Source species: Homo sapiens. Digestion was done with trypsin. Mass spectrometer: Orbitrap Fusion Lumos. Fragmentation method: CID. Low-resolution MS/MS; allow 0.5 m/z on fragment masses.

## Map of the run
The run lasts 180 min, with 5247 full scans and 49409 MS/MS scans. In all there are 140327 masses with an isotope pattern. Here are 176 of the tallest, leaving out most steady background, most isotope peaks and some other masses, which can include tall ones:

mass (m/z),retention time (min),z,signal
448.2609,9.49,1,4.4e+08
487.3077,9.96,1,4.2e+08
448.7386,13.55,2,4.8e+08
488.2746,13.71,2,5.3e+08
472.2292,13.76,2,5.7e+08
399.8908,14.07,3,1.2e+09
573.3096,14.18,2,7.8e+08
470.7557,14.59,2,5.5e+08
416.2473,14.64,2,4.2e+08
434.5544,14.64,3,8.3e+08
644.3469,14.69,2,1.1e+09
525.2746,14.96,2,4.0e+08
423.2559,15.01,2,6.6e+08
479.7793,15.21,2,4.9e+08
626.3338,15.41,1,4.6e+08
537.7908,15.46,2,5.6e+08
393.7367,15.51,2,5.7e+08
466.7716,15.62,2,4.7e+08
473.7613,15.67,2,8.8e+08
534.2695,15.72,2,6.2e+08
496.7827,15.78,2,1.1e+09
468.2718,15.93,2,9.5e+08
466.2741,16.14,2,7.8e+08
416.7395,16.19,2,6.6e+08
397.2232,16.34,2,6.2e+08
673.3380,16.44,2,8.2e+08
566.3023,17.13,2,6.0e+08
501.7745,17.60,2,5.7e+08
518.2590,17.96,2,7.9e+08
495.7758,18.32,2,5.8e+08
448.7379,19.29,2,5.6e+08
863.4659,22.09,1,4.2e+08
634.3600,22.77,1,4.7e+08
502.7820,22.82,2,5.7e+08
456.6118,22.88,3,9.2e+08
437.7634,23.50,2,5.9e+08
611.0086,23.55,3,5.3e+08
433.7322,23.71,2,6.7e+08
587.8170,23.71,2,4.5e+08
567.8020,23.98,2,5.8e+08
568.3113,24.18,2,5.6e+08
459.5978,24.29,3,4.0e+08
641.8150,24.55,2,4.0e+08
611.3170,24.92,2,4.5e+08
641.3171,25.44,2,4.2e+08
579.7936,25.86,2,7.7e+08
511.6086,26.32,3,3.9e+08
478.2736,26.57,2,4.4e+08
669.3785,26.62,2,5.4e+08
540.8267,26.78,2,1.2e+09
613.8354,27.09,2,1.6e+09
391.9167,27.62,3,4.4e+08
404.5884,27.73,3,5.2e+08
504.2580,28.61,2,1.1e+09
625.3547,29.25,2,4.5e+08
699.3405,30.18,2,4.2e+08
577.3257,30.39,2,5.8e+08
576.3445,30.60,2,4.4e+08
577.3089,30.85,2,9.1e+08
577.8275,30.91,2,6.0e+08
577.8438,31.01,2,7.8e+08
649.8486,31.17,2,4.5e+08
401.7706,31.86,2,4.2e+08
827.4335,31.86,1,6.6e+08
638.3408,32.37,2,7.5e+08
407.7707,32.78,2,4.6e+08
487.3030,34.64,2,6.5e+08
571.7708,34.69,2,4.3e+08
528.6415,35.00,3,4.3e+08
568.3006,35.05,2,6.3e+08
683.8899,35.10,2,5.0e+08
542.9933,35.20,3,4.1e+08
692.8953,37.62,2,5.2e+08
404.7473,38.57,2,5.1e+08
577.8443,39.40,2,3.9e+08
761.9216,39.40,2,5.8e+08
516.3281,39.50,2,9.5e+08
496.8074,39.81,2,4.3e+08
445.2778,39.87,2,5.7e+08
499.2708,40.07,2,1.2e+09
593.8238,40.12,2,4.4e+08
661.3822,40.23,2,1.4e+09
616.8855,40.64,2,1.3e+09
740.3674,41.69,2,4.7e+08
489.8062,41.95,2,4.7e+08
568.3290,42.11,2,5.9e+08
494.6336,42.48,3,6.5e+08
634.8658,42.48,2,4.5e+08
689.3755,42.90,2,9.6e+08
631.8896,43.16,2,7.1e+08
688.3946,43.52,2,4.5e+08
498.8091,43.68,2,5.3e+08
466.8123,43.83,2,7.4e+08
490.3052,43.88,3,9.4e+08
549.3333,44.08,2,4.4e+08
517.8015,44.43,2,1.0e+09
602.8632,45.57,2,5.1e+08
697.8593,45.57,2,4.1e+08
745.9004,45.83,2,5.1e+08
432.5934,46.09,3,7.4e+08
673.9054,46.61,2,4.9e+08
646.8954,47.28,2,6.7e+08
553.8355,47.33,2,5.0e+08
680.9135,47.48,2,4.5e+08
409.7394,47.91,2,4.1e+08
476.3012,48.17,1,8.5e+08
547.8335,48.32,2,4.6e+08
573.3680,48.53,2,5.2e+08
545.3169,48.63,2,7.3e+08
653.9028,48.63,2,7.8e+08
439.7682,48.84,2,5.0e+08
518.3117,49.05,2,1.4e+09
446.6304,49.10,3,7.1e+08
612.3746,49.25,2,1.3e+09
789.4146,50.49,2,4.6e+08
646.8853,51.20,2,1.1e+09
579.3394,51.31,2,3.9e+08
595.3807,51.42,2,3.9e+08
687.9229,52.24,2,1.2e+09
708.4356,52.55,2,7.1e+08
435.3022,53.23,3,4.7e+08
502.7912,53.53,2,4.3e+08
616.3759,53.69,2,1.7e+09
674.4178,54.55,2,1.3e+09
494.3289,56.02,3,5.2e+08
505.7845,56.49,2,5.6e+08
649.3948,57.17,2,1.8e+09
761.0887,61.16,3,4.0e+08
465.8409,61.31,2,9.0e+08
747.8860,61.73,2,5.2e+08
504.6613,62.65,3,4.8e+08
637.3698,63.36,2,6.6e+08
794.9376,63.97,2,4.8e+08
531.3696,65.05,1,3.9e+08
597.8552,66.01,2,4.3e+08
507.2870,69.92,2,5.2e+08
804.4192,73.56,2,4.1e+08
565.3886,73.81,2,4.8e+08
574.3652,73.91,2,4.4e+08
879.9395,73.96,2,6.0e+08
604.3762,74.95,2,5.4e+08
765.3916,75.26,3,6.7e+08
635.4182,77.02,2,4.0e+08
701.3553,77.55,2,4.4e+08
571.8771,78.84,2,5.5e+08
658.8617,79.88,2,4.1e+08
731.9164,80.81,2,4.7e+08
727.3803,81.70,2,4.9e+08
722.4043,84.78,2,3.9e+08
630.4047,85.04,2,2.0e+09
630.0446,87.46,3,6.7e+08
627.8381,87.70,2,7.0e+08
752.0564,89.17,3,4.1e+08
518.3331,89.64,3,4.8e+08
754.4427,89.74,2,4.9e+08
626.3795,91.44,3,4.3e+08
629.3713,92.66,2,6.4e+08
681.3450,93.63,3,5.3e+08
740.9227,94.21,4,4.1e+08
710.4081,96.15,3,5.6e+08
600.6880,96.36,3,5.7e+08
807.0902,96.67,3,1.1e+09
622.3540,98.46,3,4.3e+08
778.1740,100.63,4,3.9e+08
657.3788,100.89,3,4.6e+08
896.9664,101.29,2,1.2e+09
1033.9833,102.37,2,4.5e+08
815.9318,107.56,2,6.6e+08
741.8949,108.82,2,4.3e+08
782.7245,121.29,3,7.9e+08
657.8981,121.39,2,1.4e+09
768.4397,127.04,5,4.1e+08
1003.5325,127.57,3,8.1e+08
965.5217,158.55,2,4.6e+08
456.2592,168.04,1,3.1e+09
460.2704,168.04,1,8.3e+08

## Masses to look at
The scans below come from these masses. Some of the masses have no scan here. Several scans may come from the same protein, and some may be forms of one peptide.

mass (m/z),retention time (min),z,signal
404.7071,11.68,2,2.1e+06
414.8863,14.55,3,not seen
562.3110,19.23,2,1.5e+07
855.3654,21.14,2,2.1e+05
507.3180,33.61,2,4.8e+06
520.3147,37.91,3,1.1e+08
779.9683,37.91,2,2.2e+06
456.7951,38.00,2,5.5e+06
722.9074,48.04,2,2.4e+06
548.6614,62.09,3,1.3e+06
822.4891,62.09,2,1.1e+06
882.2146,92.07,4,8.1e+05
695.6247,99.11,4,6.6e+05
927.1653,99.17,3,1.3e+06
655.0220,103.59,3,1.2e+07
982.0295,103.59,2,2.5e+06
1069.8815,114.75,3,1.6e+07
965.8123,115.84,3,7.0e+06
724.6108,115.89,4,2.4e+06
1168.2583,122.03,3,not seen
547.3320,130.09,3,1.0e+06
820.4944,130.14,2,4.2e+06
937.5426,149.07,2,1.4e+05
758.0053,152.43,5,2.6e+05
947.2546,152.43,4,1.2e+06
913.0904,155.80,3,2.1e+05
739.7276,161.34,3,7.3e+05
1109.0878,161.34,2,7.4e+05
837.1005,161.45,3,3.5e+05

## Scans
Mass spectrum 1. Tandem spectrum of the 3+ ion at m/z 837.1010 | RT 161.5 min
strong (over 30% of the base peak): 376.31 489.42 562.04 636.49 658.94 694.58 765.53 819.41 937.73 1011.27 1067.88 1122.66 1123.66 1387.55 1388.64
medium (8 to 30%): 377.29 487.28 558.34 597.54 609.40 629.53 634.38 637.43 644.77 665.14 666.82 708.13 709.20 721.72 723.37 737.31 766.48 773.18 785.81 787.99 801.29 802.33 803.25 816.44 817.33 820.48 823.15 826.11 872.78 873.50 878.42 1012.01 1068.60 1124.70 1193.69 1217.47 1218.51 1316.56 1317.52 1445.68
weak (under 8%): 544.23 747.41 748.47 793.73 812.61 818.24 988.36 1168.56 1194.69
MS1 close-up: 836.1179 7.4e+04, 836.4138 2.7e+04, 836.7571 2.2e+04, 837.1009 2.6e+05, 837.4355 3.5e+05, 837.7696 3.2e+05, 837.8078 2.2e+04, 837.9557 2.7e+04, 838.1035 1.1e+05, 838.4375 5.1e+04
Labelled peaks: y1 (376.31) | y2 (489.42) | y3 (636.49) | y4 (765.53) | y5 (878.42) | y7 (1122.66) | y7^2 (562.04) | y8 (1193.69) | y8^2 (597.54) | b4 (802.33) | b5 (988.36) | b8 (1217.47) | b8^2 (609.40) | b9 (1316.56) | b9^2 (658.94) | b10 (1387.55) | b10^2 (694.58) | b12^2 (816.44) | b13^2 (872.78) | b14^2 (937.73) | b15^2 (1011.27) | b16^2 (1067.88) | y4-H2O (747.41) | y4-NH3 (748.47) | y1+i (377.29) | y3+i (637.43) | y4+i (766.48) | b4+i (803.25) | y7+i (1123.66) | y8+i (1194.69) | b8+i (1218.51) | b9+i (1317.52) | b10+i (1388.64)
ID: (tmt)-YFDM(ox)WGGDVAPFIEFLK(tmt) (confidence 99%)
From: Protein FAM3C (FAM3C, Q92520)

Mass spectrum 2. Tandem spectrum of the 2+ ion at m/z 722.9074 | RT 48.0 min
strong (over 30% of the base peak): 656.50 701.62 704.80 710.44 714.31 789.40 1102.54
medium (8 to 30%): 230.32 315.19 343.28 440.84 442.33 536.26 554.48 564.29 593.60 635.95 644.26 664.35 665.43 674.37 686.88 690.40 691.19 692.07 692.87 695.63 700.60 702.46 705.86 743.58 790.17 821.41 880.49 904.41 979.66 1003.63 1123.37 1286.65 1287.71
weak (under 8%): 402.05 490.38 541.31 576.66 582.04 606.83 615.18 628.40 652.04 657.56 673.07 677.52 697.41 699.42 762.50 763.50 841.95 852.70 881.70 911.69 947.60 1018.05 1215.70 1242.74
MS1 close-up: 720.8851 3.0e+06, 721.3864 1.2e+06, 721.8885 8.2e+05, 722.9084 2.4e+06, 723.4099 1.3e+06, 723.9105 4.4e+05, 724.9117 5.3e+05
Labelled peaks: y6 (789.40) | y7 (904.41) | y8 (1003.63) | y9 (1102.54) | b1 (343.28) | b2 (442.33) | b3 (541.31) | b4 (656.50) | b5 (743.58) | b6 (880.49) | b6^2 (440.84) | b7 (979.66) | b7^2 (490.38) | b8^2 (554.48) | b9^2 (635.95) | a1 (315.19) | a4 (628.40) | a9 (1242.74) | precursor-H2O^2 (714.31) | b4+i (657.56)
ID: (tmt)-LVVDSHVQYR (confidence 99%)
From: Pre-mRNA-processing-splicing factor 8 (PRPF8, Q6P2Q9)

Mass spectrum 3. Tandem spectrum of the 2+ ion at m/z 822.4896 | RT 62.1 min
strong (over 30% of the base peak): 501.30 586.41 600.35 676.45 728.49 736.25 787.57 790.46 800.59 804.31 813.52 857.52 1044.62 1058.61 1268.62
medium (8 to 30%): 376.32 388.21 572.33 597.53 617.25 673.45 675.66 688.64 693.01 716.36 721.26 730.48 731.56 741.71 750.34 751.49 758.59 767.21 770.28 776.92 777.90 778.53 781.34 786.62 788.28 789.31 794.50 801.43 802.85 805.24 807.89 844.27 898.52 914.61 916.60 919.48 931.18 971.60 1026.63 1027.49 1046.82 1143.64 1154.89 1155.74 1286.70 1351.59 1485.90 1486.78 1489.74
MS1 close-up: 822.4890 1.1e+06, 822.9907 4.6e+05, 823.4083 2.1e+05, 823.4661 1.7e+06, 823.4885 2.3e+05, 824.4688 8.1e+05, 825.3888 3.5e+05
Labelled peaks: y1 (376.32) | y3 (586.41) | y4 (673.45) | y5 (730.48) | y6 (787.57) | y7 (916.60) | y8 (1044.62) | y9 (1143.64) | b2 (388.21) | b3 (501.30) | b4 (600.35) | b5 (728.49) | b6 (857.52) | b7 (914.61) | b8 (971.60) | b9 (1058.61) | b11 (1268.62) | y7-H2O (898.52) | y8-H2O (1026.63) | y9^2 or a4 (572.33) | precursor-H2O^2 (813.52) | y5+i (731.56)
ID: (tmt)-GTLVQEGGSPIK(tmt) (confidence 99%)
From: Succinyl-CoA:3-ketoacid coenzyme A transferase 1, mitochondrial (OXCT1, P55809)

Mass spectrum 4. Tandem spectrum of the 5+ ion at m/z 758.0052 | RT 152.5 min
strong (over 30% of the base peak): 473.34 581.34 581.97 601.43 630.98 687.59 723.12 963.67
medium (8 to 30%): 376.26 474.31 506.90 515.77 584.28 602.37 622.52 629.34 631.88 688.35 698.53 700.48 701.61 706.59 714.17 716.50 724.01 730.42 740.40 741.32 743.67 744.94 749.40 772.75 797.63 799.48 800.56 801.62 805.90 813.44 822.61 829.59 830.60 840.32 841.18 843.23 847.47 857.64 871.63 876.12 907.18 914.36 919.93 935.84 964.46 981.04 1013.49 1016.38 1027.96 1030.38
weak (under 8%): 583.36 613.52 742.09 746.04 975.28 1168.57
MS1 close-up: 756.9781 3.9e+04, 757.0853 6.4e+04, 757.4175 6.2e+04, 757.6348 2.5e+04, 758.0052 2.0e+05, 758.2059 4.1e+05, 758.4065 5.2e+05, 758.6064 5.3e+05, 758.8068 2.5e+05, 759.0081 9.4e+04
Labelled peaks: y1 (376.26) | y2 (473.34) | y3 (601.43) | y4 (700.48) | y5 (847.47) | b5 (629.34) | b6 (716.50) | b10^2 (581.34) | b11^2 (630.98) | b12^2 (687.59) | b13^2 (723.12) | y3-H2O (583.36) | y2+i (474.31) | y3+i (602.37) | y4+i (701.61)
ID: (tmt)-VAASASLSNMVLAPLQSMQQNQDPEVFVQPK(tmt) (confidence 90%)
From: mRNA-decapping enzyme 1A (DCP1A, Q9NPI6)

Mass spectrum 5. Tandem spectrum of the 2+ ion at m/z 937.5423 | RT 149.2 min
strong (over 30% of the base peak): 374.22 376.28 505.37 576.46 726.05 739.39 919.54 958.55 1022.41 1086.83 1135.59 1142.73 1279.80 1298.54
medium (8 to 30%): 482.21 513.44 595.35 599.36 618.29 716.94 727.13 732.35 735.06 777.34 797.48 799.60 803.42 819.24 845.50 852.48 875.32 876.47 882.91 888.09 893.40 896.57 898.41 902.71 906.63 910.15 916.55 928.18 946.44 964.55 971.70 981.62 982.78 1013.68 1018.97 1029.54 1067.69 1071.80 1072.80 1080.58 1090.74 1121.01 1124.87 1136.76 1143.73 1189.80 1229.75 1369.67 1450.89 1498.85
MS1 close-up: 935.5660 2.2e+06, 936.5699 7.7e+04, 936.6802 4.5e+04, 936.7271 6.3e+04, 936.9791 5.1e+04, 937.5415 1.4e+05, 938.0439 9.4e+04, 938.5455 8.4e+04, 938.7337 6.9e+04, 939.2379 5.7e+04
Labelled peaks: y1 (376.28) | y2 (505.37) | y3 (618.29) | y5 (845.50) | y6 (958.55) | y7 (1071.80) | y8 (1142.73) | y9 (1279.80) | b2 (482.21) | b3 (595.35) | b4 (732.35) | b5 (803.42) | b6 (916.55) | b7 (1029.54) | b10 (1369.67) | b11 (1498.85) | b6-H2O (898.41) | y7+i (1072.80) | y8+i (1143.73)
ID: (tmt)-TC(triox)LHAILNILEK(tmt) (confidence 90%)
From: Nuclear pore complex protein Nup205 (NUP205, Q92621)

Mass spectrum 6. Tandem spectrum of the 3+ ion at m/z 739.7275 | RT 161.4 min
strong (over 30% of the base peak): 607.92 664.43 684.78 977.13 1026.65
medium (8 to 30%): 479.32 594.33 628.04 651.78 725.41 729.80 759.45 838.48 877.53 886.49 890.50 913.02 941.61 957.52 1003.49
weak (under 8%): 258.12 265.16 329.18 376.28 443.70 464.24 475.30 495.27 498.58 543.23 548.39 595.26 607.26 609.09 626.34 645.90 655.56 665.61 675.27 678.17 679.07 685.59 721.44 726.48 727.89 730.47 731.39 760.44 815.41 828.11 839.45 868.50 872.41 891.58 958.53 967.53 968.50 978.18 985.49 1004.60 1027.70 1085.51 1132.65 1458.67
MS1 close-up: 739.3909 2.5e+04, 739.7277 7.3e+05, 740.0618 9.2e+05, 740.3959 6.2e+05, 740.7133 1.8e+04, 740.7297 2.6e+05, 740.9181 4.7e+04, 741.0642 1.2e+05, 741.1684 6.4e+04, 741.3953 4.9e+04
Labelled peaks: y2 (265.16) | y5 (464.24) | y8 (759.45) | y9 (890.50) | y10 (1003.49) | y11 (1132.65) | b5 (815.41) | b6 (886.49) | b7 (957.52) | b7^2 (479.32) | b8 (1085.51) | b9^2 (607.92) | b10^2 (664.43) | b11 (1458.67) | b11^2 (729.80) | b13^2 (828.11) | b14^2 (877.53) | b15^2 (913.02) | b16^2 (941.61) | b17^2 (977.13) | b18^2 (1026.65) | y8+i (760.44) | y9+i (891.58) | b7+i (958.53) | y10+i (1004.60)
ID: (tmt)-ILDDEAAQELMPVVAGAVF (confidence 90%)
From: Nuclear pore complex protein Nup205 (NUP205, Q92621)

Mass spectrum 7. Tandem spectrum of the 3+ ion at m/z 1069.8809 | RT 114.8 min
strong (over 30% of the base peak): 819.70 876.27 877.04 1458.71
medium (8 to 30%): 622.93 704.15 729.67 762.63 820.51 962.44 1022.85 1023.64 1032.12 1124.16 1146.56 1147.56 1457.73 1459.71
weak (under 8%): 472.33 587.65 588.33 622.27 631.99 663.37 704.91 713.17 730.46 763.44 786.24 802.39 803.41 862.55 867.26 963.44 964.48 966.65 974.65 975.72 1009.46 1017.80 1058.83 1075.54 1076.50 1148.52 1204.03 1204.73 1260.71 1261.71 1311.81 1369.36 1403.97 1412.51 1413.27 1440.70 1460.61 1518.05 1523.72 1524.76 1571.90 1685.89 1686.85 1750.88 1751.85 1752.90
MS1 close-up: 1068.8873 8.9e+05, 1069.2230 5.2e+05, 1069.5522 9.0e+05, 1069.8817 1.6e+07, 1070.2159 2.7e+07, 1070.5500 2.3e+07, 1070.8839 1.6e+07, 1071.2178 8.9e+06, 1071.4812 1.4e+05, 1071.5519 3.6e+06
Labelled peaks: y4 (472.33) | y7 (802.39) | y8 (962.44) | y9 (1075.54) | y10 (1146.56) | y13 (1457.73) | y13^2 (729.67) | y14^2 (786.24) | y18^2 (1017.80) | b4 (663.37) | b12 (1523.72) | b12^2 (762.63) | b13^2 (819.70) | b14 (1750.88) | b14^2 (876.27) | b21^2 (1260.71) | y8+i (963.44) | y10+i (1147.56) | b12+i (1524.76)
ID: (tmt)-AD(-h2o)HQPLTEASYVNLPTIALC(cam)NTDSPLR (confidence 75%)
From: Small ribosomal subunit protein uS2 (RPSA, P08865) (or a close relative), if the peptide is right

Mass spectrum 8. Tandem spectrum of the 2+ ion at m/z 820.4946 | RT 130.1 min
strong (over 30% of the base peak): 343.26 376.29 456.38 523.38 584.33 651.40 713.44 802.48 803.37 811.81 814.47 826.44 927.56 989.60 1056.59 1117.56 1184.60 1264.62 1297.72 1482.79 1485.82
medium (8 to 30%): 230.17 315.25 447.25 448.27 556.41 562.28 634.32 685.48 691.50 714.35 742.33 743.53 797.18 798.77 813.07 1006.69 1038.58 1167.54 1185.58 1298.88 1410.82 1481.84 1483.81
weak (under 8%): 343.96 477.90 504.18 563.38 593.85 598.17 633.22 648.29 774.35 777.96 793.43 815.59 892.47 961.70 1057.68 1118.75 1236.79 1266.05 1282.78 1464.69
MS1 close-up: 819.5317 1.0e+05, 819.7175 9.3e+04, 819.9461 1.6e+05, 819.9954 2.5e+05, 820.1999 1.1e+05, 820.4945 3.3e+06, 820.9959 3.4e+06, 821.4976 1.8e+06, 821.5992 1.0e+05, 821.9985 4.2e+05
Labelled peaks: y1 (376.29) | y2 (523.38) | y3 (651.40) | y4 (814.47) | y5 (927.56) | y6 (1056.59) | y7 (1184.60) | y8 (1297.72) | b1 (343.26) | b2 (456.38) | b3 (584.33) | b4 (713.44) | b5 (826.44) | b6 (989.60) | b7 (1117.56) | b8 (1264.62) | y3-NH3 (634.32) | y6-H2O (1038.58) | y7-NH3 (1167.54) | a1 (315.25) | a3 (556.41) | a4 (685.48) | a6 (961.70) | a8 (1236.79) | precursor-H2O^2 (811.81) | b4+i (714.35) | y4+i (815.59) | y6+i (1057.68) | b7+i (1118.75) | y7+i (1185.58) | y8+i (1298.88)
ID: (tmt)-ILQELYQFK(tmt) (confidence 99%)
From: UPF0489 protein C5orf22 (C5orf22, Q49AR2)

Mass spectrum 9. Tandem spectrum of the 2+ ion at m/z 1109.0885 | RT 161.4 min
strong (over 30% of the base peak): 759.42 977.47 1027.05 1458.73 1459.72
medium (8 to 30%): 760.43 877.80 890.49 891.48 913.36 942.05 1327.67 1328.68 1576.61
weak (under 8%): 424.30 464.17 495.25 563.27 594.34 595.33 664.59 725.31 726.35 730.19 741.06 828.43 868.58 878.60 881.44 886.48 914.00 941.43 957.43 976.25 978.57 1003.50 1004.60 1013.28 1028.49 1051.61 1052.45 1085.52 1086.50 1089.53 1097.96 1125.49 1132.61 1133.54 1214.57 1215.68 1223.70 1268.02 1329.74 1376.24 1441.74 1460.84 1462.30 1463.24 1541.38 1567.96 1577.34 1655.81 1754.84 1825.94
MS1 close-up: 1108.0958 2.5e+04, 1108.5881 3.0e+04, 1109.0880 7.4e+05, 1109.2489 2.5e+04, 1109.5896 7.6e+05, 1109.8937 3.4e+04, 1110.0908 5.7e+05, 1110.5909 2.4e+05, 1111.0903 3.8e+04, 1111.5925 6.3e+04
The same neutral mass as scan 6, in a different charge state and at about the same time. The peaks in common include scan 6's b7, b8, b11, y8, y9 and y10.
Labelled peaks: y6 (563.27) | y8 (759.42) | y9 (890.49) | y10 (1003.50) | b7 (957.43) | b8 (1085.52) | b9 (1214.57) | b10 (1327.67) | b11 (1458.73) | b11-NH3 (1441.74) | y10+i (1004.60) | b9+i (1215.68)
ID: (tmt)-ILDDEAAQELMPVVAGAVF (confidence 90%)
From: Nuclear pore complex protein Nup205 (NUP205, Q92621)

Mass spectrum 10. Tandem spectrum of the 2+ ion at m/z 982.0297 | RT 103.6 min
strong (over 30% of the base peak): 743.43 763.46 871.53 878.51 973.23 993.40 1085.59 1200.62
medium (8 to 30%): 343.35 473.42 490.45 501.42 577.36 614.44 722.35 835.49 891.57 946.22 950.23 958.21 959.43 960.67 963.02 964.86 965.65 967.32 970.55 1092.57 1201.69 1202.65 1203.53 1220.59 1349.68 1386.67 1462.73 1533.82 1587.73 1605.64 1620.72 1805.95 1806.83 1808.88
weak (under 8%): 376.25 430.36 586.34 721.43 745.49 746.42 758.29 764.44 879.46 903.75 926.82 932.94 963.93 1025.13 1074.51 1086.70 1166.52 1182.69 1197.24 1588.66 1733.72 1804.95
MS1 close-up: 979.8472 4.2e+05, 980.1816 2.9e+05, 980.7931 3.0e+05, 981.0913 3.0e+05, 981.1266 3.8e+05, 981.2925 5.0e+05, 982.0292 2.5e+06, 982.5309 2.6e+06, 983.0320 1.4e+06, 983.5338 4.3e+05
Labelled peaks: y1 (376.25) | y2 (490.45) | y3 (577.36) | y4 (763.46) | y5 (878.51) | y6 (993.40) | y7 (1092.57) | y8 (1220.59) | y9 (1349.68) | y10 (1462.73) | y11 (1533.82) | y12 (1620.72) | b1 (343.35) | b2 (430.36) | b3 (501.42) | b4 (614.44) | b5 (743.43) | b6 (871.53) | b7 (970.55) | b8 (1085.59) | b9 (1200.62) | b10 (1386.67) | b12 (1587.73) | y4-H2O (745.49) | y4-NH3 (746.42) | y7-H2O (1074.51) | y8-NH3 (1203.53) | b9-H2O (1182.69) | a3 (473.42) | a4 (586.34) | precursor-H2O^2 (973.23) | y4+i (764.44) | y5+i (879.46) | b8+i (1086.70) | b9+i (1201.69) | b12+i (1588.66)
ID: (tmt)-ISALEQVDDWSNK(tmt) (confidence 99%)
From: Golgin subfamily A member 4 (GOLGA4, Q13439)

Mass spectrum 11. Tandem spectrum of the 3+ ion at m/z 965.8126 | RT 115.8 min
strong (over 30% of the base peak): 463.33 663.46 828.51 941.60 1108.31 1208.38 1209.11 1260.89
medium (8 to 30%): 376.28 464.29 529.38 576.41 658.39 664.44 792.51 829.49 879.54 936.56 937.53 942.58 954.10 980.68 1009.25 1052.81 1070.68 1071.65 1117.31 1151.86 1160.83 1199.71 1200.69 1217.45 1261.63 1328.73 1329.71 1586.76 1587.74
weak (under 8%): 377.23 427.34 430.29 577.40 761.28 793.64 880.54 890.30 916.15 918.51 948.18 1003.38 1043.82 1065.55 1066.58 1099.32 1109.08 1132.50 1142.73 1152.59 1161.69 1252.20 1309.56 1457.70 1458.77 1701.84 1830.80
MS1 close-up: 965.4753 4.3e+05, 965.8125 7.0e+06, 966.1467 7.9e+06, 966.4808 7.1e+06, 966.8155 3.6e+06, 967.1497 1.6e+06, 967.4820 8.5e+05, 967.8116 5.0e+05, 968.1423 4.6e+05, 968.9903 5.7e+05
Labelled peaks: y1 (376.28) | y2 (463.33) | y3 (576.41) | y4 (663.46) | y5 (792.51) | y6 (879.54) | y7 (936.56) | y8 (1065.55) | y10 (1309.56) | b2 (430.29) | b3 (529.38) | b4 (658.39) | b6 (828.51) | b7 (941.60) | b8 (1070.68) | b9 (1199.71) | b10 (1328.73) | b11 (1457.70) | b12 (1586.76) | b13 (1701.84) | b14 (1830.80) | b14^2 (916.15) | b15^2 (980.68) | b16^2 (1009.25) | b17^2 (1052.81) | b18^2 (1117.31) | b19^2 (1160.83) | b20^2 (1217.45) | b21^2 (1260.89) | y7-H2O (918.51) | b18-H2O^2 (1108.31) | b20-H2O^2 (1208.38) | y1+i (377.23) | y2+i (464.29) | y3+i (577.40) | y4+i (664.44) | y5+i (793.64) | b6+i (829.49) | y6+i (880.54) | y7+i (937.53) | b7+i (942.58) | y8+i (1066.58) | b8+i (1071.65) | b9+i (1200.69) | b10+i (1329.71) | b11+i (1458.77) | b12+i (1587.74)
ID: (tmt)-SIVEGIIEEEEEDEEGSESISK(tmt) (confidence 99%)
From: Protein phosphatase methylesterase 1 (PPME1, Q9Y570)

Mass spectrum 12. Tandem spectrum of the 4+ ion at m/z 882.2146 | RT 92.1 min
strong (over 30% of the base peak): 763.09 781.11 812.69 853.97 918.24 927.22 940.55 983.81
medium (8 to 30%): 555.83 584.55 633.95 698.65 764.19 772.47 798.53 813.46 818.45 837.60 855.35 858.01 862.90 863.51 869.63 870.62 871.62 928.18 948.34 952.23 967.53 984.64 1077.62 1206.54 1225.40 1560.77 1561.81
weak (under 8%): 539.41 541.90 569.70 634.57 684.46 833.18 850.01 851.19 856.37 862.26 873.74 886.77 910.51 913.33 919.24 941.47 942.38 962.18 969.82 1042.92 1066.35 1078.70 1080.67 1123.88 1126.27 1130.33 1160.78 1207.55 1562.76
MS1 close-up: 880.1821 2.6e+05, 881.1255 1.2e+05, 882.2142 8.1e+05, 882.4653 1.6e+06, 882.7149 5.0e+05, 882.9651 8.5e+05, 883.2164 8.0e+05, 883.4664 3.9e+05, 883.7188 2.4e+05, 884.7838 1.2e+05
Labelled peaks: y6 (684.46) | y7 (798.53) | y8 (869.63) | y9 (940.55) | y10 (1077.62) | y10^2 (539.41) | y11 (1206.54) | y14 (1560.77) | y14^2 (781.11) | y15^2 (837.60) | y17^2 (952.23) | y19^2 (1066.35) | b5^2 (555.83) | b6^2 (584.55) | b7^2 (633.95) | b8^2 (698.65) | b9^2 (763.09) | b10^2 (812.69) | b12^2 (927.22) | b13^2 (983.81) | b16^2 (1160.78) | b17^2 (1225.40) | b21^3 (948.34) | b22^3 (967.53) | b11^2 or b18^3 (862.90) | y8+i (870.62) | y9+i (941.47) | y10+i (1078.70) | y11+i (1207.55) | y14+i (1561.81)
ID: (tmt)-K(tmt)YQMTGVEEVTQIPQEEHAANGPELLR (confidence 99%)
From: Disintegrin and metalloproteinase domain-containing protein 10 (ADAM10, O14672)

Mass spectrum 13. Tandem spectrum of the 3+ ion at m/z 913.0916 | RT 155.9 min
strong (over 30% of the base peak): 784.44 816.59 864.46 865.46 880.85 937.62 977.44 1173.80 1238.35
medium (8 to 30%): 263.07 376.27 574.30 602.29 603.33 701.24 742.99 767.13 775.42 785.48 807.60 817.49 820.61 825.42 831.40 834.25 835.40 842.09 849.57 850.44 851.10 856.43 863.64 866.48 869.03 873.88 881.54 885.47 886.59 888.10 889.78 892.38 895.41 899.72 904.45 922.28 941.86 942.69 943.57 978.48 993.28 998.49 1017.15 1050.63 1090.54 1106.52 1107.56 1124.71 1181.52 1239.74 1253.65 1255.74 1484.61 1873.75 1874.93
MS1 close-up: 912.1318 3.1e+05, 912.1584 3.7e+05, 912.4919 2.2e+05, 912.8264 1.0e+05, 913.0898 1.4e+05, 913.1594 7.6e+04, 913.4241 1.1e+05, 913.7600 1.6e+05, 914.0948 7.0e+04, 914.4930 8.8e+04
Labelled peaks: y2 (263.07) | y6 (767.13) | y7 (864.46) | y8 (977.44) | y9 (1106.52) | y10 (1253.65) | b3 (574.30) | b5 (784.44) | b6 (881.54) | b11 (1484.61) | b11^2 (742.99) | b12^2 (816.59) | b13^2 (880.85) | b14 (1873.75) | b14^2 (937.62) | b16^2 (1050.63) | b18^2 (1173.80) | b19^2 (1238.35) | b12-H2O^2 (807.60) | b5+i (785.48) | y7+i (865.46) | y9+i (1107.56) | b14+i (1874.93)
ID: (tmt)-SQEPLPDDDEEFELPEFVEPF (confidence 90%)
From: Pre-mRNA-processing-splicing factor 8 (PRPF8, Q6P2Q9)

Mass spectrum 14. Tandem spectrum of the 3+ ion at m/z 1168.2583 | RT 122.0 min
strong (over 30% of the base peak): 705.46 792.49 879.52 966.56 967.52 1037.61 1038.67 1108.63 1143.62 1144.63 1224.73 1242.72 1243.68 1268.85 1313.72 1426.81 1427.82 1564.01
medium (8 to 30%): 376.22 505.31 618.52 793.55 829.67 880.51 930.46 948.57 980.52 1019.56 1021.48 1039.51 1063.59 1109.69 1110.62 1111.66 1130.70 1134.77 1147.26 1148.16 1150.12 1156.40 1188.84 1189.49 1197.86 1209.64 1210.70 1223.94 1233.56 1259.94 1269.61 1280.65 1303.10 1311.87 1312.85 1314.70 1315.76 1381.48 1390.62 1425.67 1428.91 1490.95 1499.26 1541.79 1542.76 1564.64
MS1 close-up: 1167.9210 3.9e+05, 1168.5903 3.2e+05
Labelled peaks: y1 (376.22) | y2 (505.31) | y3 (618.52) | y4 (705.46) | y5 (792.49) | y6 (879.52) | y7 (966.56) | y8 (1037.61) | y9 (1108.63) | y10 (1209.64) | y11 (1280.65) | b3 (829.67) | b17^2 (1233.56) | b18^2 (1268.85) | b19^2 (1312.85) | y7-H2O (948.57) | y8-H2O (1019.56) | b17-H2O^2 (1224.73) | b23-H2O^2 (1490.95) | b24^2 or y24-H2O^2 (1564.01) | y5+i (793.55) | y6+i (880.51) | y7+i (967.52) | y8+i (1038.67) | y9+i (1109.69)
ID: (tmt)-EK(tmt)LC(cam)YVALDFENEMATAASSSSLEK(tmt), carrying a sodium ion in place of a proton (+21.982 Da) at an undetermined site (confidence 90%)
From: Actin, alpha skeletal muscle (ACTA1, P68133) (or a close relative)

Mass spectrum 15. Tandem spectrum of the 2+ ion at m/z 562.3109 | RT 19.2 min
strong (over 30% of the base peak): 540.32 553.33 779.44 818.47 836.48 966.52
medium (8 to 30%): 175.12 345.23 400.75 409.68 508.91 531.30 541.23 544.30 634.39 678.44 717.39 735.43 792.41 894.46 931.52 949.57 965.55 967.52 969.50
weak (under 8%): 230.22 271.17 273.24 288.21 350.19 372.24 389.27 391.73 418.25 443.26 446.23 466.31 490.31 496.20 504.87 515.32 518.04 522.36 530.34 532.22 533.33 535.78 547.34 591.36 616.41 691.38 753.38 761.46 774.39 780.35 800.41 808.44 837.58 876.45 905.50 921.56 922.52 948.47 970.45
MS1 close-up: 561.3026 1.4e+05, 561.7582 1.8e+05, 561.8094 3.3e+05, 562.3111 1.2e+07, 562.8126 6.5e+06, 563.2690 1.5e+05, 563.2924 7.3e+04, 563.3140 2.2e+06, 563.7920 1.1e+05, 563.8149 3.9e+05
Labelled peaks: y1 (175.12) | y2 (288.21) | y3 (389.27) | y4 (490.31) | y5 (591.36) | y6 (678.44) | y7 (779.44) | b1 (345.23) | b2 (446.23) | b3 (533.33) | b4 (634.39) | b5 (735.43) | b6 (836.48) | b7 (949.57) | y2-NH3 (271.17) | y3-NH3 (372.24) | y7-H2O (761.46) | b3-H2O (515.32) | b4-H2O (616.41) | b5-H2O (717.39) | b6-H2O (818.47) | b7-H2O (931.52) | a2 (418.25) | a6 (808.44) | a7 (921.56) | precursor-H2O^2 (553.33) | y7+i (780.35) | b6+i (837.58)
ID: (tmt)-DTSTTTIR (confidence 99%)
From: UPF0489 protein C5orf22 (C5orf22, Q49AR2)

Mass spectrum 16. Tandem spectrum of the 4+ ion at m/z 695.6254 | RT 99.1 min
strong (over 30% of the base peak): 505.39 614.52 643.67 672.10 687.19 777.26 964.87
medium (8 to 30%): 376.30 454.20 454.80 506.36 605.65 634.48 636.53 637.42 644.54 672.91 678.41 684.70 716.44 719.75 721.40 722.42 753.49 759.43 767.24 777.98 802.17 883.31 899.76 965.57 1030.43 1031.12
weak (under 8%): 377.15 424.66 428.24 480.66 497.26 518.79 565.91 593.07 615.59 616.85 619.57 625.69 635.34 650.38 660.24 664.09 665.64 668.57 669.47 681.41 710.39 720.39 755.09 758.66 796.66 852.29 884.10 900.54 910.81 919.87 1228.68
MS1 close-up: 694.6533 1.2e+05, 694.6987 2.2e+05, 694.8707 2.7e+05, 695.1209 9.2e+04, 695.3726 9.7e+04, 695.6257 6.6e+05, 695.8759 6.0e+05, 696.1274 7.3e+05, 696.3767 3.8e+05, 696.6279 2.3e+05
Labelled peaks: y1 (376.30) | y2 (505.39) | y3 (634.48) | y4 (721.40) | y7^2 (565.91) | y8^2 (614.52) | y11^2 (755.09) | b7^2 (454.20) | b11^2 (636.53) | b12^2 (672.10) | b13^2 (720.39) | b14^2 (777.26) | b16^2 (883.31) | b17^2 (964.87) | b18^2 (1030.43) | y1+i (377.15) | y2+i (506.36) | y3+i (635.34)
ID: (tmt)-RGPGNPVPGPLAPLPDYMSEEK(tmt) (confidence 99%)
From: Pre-mRNA-processing-splicing factor 8 (PRPF8, Q6P2Q9)

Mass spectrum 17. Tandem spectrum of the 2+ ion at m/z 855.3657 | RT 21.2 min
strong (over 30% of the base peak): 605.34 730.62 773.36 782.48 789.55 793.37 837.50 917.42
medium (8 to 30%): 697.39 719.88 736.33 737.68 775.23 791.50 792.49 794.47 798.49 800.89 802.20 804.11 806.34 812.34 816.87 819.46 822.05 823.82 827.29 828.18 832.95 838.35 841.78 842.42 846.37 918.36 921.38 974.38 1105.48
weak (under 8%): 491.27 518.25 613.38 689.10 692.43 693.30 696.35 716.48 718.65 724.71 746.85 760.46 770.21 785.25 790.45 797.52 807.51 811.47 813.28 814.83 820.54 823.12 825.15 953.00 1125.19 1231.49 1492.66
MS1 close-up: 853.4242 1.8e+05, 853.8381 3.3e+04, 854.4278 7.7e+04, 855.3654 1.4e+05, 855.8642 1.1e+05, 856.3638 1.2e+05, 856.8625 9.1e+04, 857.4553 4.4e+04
Labelled peaks: y6 (736.33) | y7 (793.37) | y8 (921.38) | y10 (1105.48) | b2 (518.25) | b3 (605.34) | b5 (789.55) | b6 (917.42) | b7 (974.38) | b9 (1231.49) | b11 (1492.66) | y7-H2O (775.23) | precursor-H2O^2 (846.37) | b5+i (790.45) | y7+i (794.47) | b6+i (918.36)
ID: (tmt)-QC(cam)SPSQGPC(cam)C(cam)TAQ (confidence 99%)
From: Disintegrin and metalloproteinase domain-containing protein 10 (ADAM10, O14672)

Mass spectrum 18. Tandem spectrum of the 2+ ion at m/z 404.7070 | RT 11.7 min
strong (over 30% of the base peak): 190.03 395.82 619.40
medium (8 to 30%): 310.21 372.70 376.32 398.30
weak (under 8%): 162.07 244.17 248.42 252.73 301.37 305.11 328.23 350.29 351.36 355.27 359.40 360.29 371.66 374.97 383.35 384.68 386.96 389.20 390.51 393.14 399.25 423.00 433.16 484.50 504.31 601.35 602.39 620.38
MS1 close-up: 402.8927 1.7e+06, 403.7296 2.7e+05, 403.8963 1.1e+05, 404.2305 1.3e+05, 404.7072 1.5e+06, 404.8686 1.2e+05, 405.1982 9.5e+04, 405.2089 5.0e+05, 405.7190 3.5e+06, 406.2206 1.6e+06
Labelled peaks: -
ID: unidentified

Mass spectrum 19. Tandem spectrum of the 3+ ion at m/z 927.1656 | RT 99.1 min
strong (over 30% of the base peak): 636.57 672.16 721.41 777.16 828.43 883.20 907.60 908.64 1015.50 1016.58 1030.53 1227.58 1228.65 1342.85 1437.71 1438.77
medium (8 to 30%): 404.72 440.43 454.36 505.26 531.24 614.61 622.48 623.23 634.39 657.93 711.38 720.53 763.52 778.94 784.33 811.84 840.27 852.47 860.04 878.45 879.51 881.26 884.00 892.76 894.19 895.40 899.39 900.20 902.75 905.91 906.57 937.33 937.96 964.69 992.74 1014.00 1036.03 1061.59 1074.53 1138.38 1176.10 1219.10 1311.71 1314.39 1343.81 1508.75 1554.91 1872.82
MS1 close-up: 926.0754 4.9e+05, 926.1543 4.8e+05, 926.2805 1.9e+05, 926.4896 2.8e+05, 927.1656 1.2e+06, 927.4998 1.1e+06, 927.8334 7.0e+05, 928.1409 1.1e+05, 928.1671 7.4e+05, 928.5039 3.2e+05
Same neutral mass as scan 16, in a different charge state and at about the same time. Recurring here: scan 16's b13^2, b14^2, b16^2, b17^2, b18^2, y2, y3 and y4.
Labelled peaks: y2 (505.26) | y3 (634.39) | y4 (721.41) | y5 (852.47) | y6 (1015.50) | y8 (1227.58) | y10 (1437.71) | y11 (1508.75) | y12^2 (811.84) | y13^2 (860.04) | y15 (1872.82) | y15^2 (937.33) | b5 (711.38) | b6^2 (404.72) | b7 (907.60) | b7^2 (454.36) | b9 (1061.59) | b9^2 (531.24) | b11^2 (636.57) | b12 (1342.85) | b12^2 (672.16) | b13^2 (720.53) | b14^2 (777.16) | b16^2 (883.20) | b17^2 (964.69) | b18^2 (1030.53) | b20^2 (1138.38) | b7+i (908.64) | y6+i (1016.58) | y8+i (1228.65) | b12+i (1343.81) | y10+i (1438.77)
ID: (tmt)-RGPGNPVPGPLAPLPDYMSEEK(tmt) (confidence 99%)
From: Pre-mRNA-processing-splicing factor 8 (PRPF8, Q6P2Q9)

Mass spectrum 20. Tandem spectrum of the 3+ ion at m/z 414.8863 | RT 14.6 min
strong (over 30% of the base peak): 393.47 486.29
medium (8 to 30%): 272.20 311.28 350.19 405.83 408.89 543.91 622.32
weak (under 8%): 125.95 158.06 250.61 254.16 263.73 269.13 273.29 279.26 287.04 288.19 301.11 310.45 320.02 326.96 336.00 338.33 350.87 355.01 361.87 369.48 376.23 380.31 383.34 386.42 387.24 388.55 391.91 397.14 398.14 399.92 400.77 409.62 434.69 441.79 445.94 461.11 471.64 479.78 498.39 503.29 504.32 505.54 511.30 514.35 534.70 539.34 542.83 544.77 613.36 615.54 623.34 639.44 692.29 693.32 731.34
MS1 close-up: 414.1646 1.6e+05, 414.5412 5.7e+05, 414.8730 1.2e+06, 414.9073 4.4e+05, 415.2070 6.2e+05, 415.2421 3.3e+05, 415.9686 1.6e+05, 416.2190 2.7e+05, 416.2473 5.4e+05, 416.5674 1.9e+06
Labelled peaks: -
ID: no peptide assigned

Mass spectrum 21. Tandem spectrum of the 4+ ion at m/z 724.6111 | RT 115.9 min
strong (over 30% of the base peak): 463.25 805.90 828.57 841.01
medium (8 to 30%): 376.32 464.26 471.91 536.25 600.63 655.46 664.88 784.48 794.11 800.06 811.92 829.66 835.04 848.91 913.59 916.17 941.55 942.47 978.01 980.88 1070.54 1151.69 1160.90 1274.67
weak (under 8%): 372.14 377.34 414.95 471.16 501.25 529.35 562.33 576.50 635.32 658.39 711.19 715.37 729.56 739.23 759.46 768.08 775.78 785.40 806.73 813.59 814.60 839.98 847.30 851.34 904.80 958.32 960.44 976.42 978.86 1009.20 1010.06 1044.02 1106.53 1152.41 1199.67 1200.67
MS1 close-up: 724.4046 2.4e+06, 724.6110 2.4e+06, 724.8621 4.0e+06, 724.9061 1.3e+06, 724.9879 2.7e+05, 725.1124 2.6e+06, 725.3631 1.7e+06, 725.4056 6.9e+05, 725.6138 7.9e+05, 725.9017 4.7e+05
Same neutral mass as scan 11, at another charge and at about the same time. Recurring here: scan 11's b8, b9, b14^2, b15^2, b19^2, y1, y2 and y3.
Labelled peaks: y1 (376.32) | y2 (463.25) | y3 (576.50) | y10^2 (655.46) | y12^2 (784.48) | y13^2 (848.91) | y15^2 (978.01) | b3 (529.35) | b4 (658.39) | b5 (715.37) | b6 (828.57) | b7 (941.55) | b8 (1070.54) | b9 (1199.67) | b10^2 (664.88) | b11^2 (729.56) | b12^2 (794.11) | b13^2 (851.34) | b14^2 (916.17) | b15^2 (980.88) | b19^2 (1160.90) | b19-H2O^2 (1151.69) | a3 (501.25) | y14^2 or a7 (913.59) | y1+i (377.34) | y2+i (464.26) | b6+i (829.66) | b7+i (942.47) | b9+i (1200.67)
ID: (tmt)-SIVEGIIEEEEEDEEGSESISK(tmt) (confidence 99%)
From: Protein phosphatase methylesterase 1 (PPME1, Q9Y570)

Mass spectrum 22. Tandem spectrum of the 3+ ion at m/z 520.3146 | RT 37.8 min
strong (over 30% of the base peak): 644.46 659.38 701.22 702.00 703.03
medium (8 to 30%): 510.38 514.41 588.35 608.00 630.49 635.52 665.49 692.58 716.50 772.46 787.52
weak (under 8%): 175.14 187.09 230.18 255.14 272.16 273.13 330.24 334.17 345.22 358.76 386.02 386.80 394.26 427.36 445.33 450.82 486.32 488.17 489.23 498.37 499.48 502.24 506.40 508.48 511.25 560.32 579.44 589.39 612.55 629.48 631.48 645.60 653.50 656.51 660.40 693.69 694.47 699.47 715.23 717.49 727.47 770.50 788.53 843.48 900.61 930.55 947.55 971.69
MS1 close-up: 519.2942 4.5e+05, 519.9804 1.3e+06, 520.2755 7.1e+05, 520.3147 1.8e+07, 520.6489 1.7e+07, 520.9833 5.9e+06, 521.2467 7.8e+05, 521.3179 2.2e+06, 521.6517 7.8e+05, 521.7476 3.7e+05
Labelled peaks: y1 (175.14) | y2 (272.16) | y3 (629.48) | y4 (716.50) | y4^2 (358.76) | y5 (787.52) | y5^2 (394.26) | y6 (900.61) | y6^2 (450.82) | y7 (971.69) | y7^2 (486.32) | y9^2 (579.44) | y10^2 (608.00) | b1 (345.22) | b3 (489.23) | b4 (588.35) | b5 (659.38) | b5^2 (330.24) | b6 (772.46) | b7 (843.48) | b8 (930.55) | b9^2 (644.46) | y2-NH3 (255.14) | y4-NH3 (699.47) | y5-NH3 (770.50) | b9-H2O^2 (635.52) | a4 (560.32) | precursor-H2O^3 (514.41) | b4+i (589.39) | b5+i (660.40) | y4+i (717.49) | y5+i (788.53)
ID: (tmt)-DGSVAIASK(tmt)PR (confidence 99%)
From: Succinyl-CoA:3-ketoacid coenzyme A transferase 1, mitochondrial (OXCT1, P55809)

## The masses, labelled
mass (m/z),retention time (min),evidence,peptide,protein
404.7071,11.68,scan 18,unknown,-
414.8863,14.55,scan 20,unknown,-
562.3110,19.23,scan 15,(tmt)-DTSTTTIR,C5orf22
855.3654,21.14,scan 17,(tmt)-QC(cam)SPSQGPC(cam)C(cam)TAQ,ADAM10
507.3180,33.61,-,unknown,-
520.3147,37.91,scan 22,(tmt)-DGSVAIASK(tmt)PR,OXCT1
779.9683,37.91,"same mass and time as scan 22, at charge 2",(tmt)-DGSVAIASK(tmt)PR,OXCT1
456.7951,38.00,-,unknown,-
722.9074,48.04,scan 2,(tmt)-LVVDSHVQYR,PRPF8
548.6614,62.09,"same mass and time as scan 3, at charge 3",(tmt)-GTLVQEGGSPIK(tmt),OXCT1
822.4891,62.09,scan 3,(tmt)-GTLVQEGGSPIK(tmt),OXCT1
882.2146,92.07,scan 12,(tmt)-K(tmt)YQMTGVEEVTQIPQEEHAANGPELLR,ADAM10
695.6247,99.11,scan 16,(tmt)-RGPGNPVPGPLAPLPDYMSEEK(tmt),PRPF8
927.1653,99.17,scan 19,(tmt)-RGPGNPVPGPLAPLPDYMSEEK(tmt),PRPF8
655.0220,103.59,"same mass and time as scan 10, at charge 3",(tmt)-ISALEQVDDWSNK(tmt),GOLGA4
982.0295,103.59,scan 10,(tmt)-ISALEQVDDWSNK(tmt),GOLGA4
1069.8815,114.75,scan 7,(tmt)-AD(-h2o)HQPLTEASYVNLPTIALC(cam)NTDSPLR (uncertain),"RPSA (or a close relative), if the peptide is right"
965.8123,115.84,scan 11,(tmt)-SIVEGIIEEEEEDEEGSESISK(tmt),PPME1
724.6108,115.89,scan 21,(tmt)-SIVEGIIEEEEEDEEGSESISK(tmt),PPME1
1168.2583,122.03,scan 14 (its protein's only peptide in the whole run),(tmt)-EK(tmt)LC(cam)YVALDFENEMATAASSSSLEK(tmt) + a sodium ion in place of a proton (+21.982 Da) (site open),ACTA1 (or a close relative) (rests on one peptide)
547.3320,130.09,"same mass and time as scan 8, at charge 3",(tmt)-ILQELYQFK(tmt),C5orf22
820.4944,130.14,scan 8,(tmt)-ILQELYQFK(tmt),C5orf22
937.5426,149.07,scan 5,(tmt)-TC(triox)LHAILNILEK(tmt),NUP205
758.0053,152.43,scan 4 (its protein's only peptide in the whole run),(tmt)-VAASASLSNMVLAPLQSMQQNQDPEVFVQPK(tmt),DCP1A (rests on one peptide)
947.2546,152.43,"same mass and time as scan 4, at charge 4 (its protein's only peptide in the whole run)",(tmt)-VAASASLSNMVLAPLQSMQQNQDPEVFVQPK(tmt),DCP1A (rests on one peptide)
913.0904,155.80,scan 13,(tmt)-SQEPLPDDDEEFELPEFVEPF,PRPF8
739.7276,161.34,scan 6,(tmt)-ILDDEAAQELMPVVAGAVF,NUP205
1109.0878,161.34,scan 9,(tmt)-ILDDEAAQELMPVVAGAVF,NUP205
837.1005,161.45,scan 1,(tmt)-YFDM(ox)WGGDVAPFIEFLK(tmt),FAM3C

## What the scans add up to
- Scans 2, 13, 16 and 19: 3 peptides of Pre-mRNA-processing-splicing factor 8 (PRPF8, Q6P2Q9). These scans cover residues 8-29, 367-387 and 556-565 of its 2335 residues.
- Scans 3 and 22: 2 peptides of Succinyl-CoA:3-ketoacid coenzyme A transferase 1, mitochondrial (OXCT1, P55809). These scans cover residues 162-173 and 177-187 of its 520 residues.
- Scans 5, 6 and 9: 2 peptides of Nuclear pore complex protein Nup205 (NUP205, Q92621). These scans cover residues 1031-1042 and 1322-1340 of its 2012 residues.
- Scans 8 and 15: 2 peptides of UPF0489 protein C5orf22 (C5orf22, Q49AR2). These scans cover residues 119-126 and 274-282 of its 442 residues.
- Scans 12 and 17: 2 peptides of Disintegrin and metalloproteinase domain-containing protein 10 (ADAM10, O14672). These scans cover residues 184-210 and 502-514 of its 748 residues.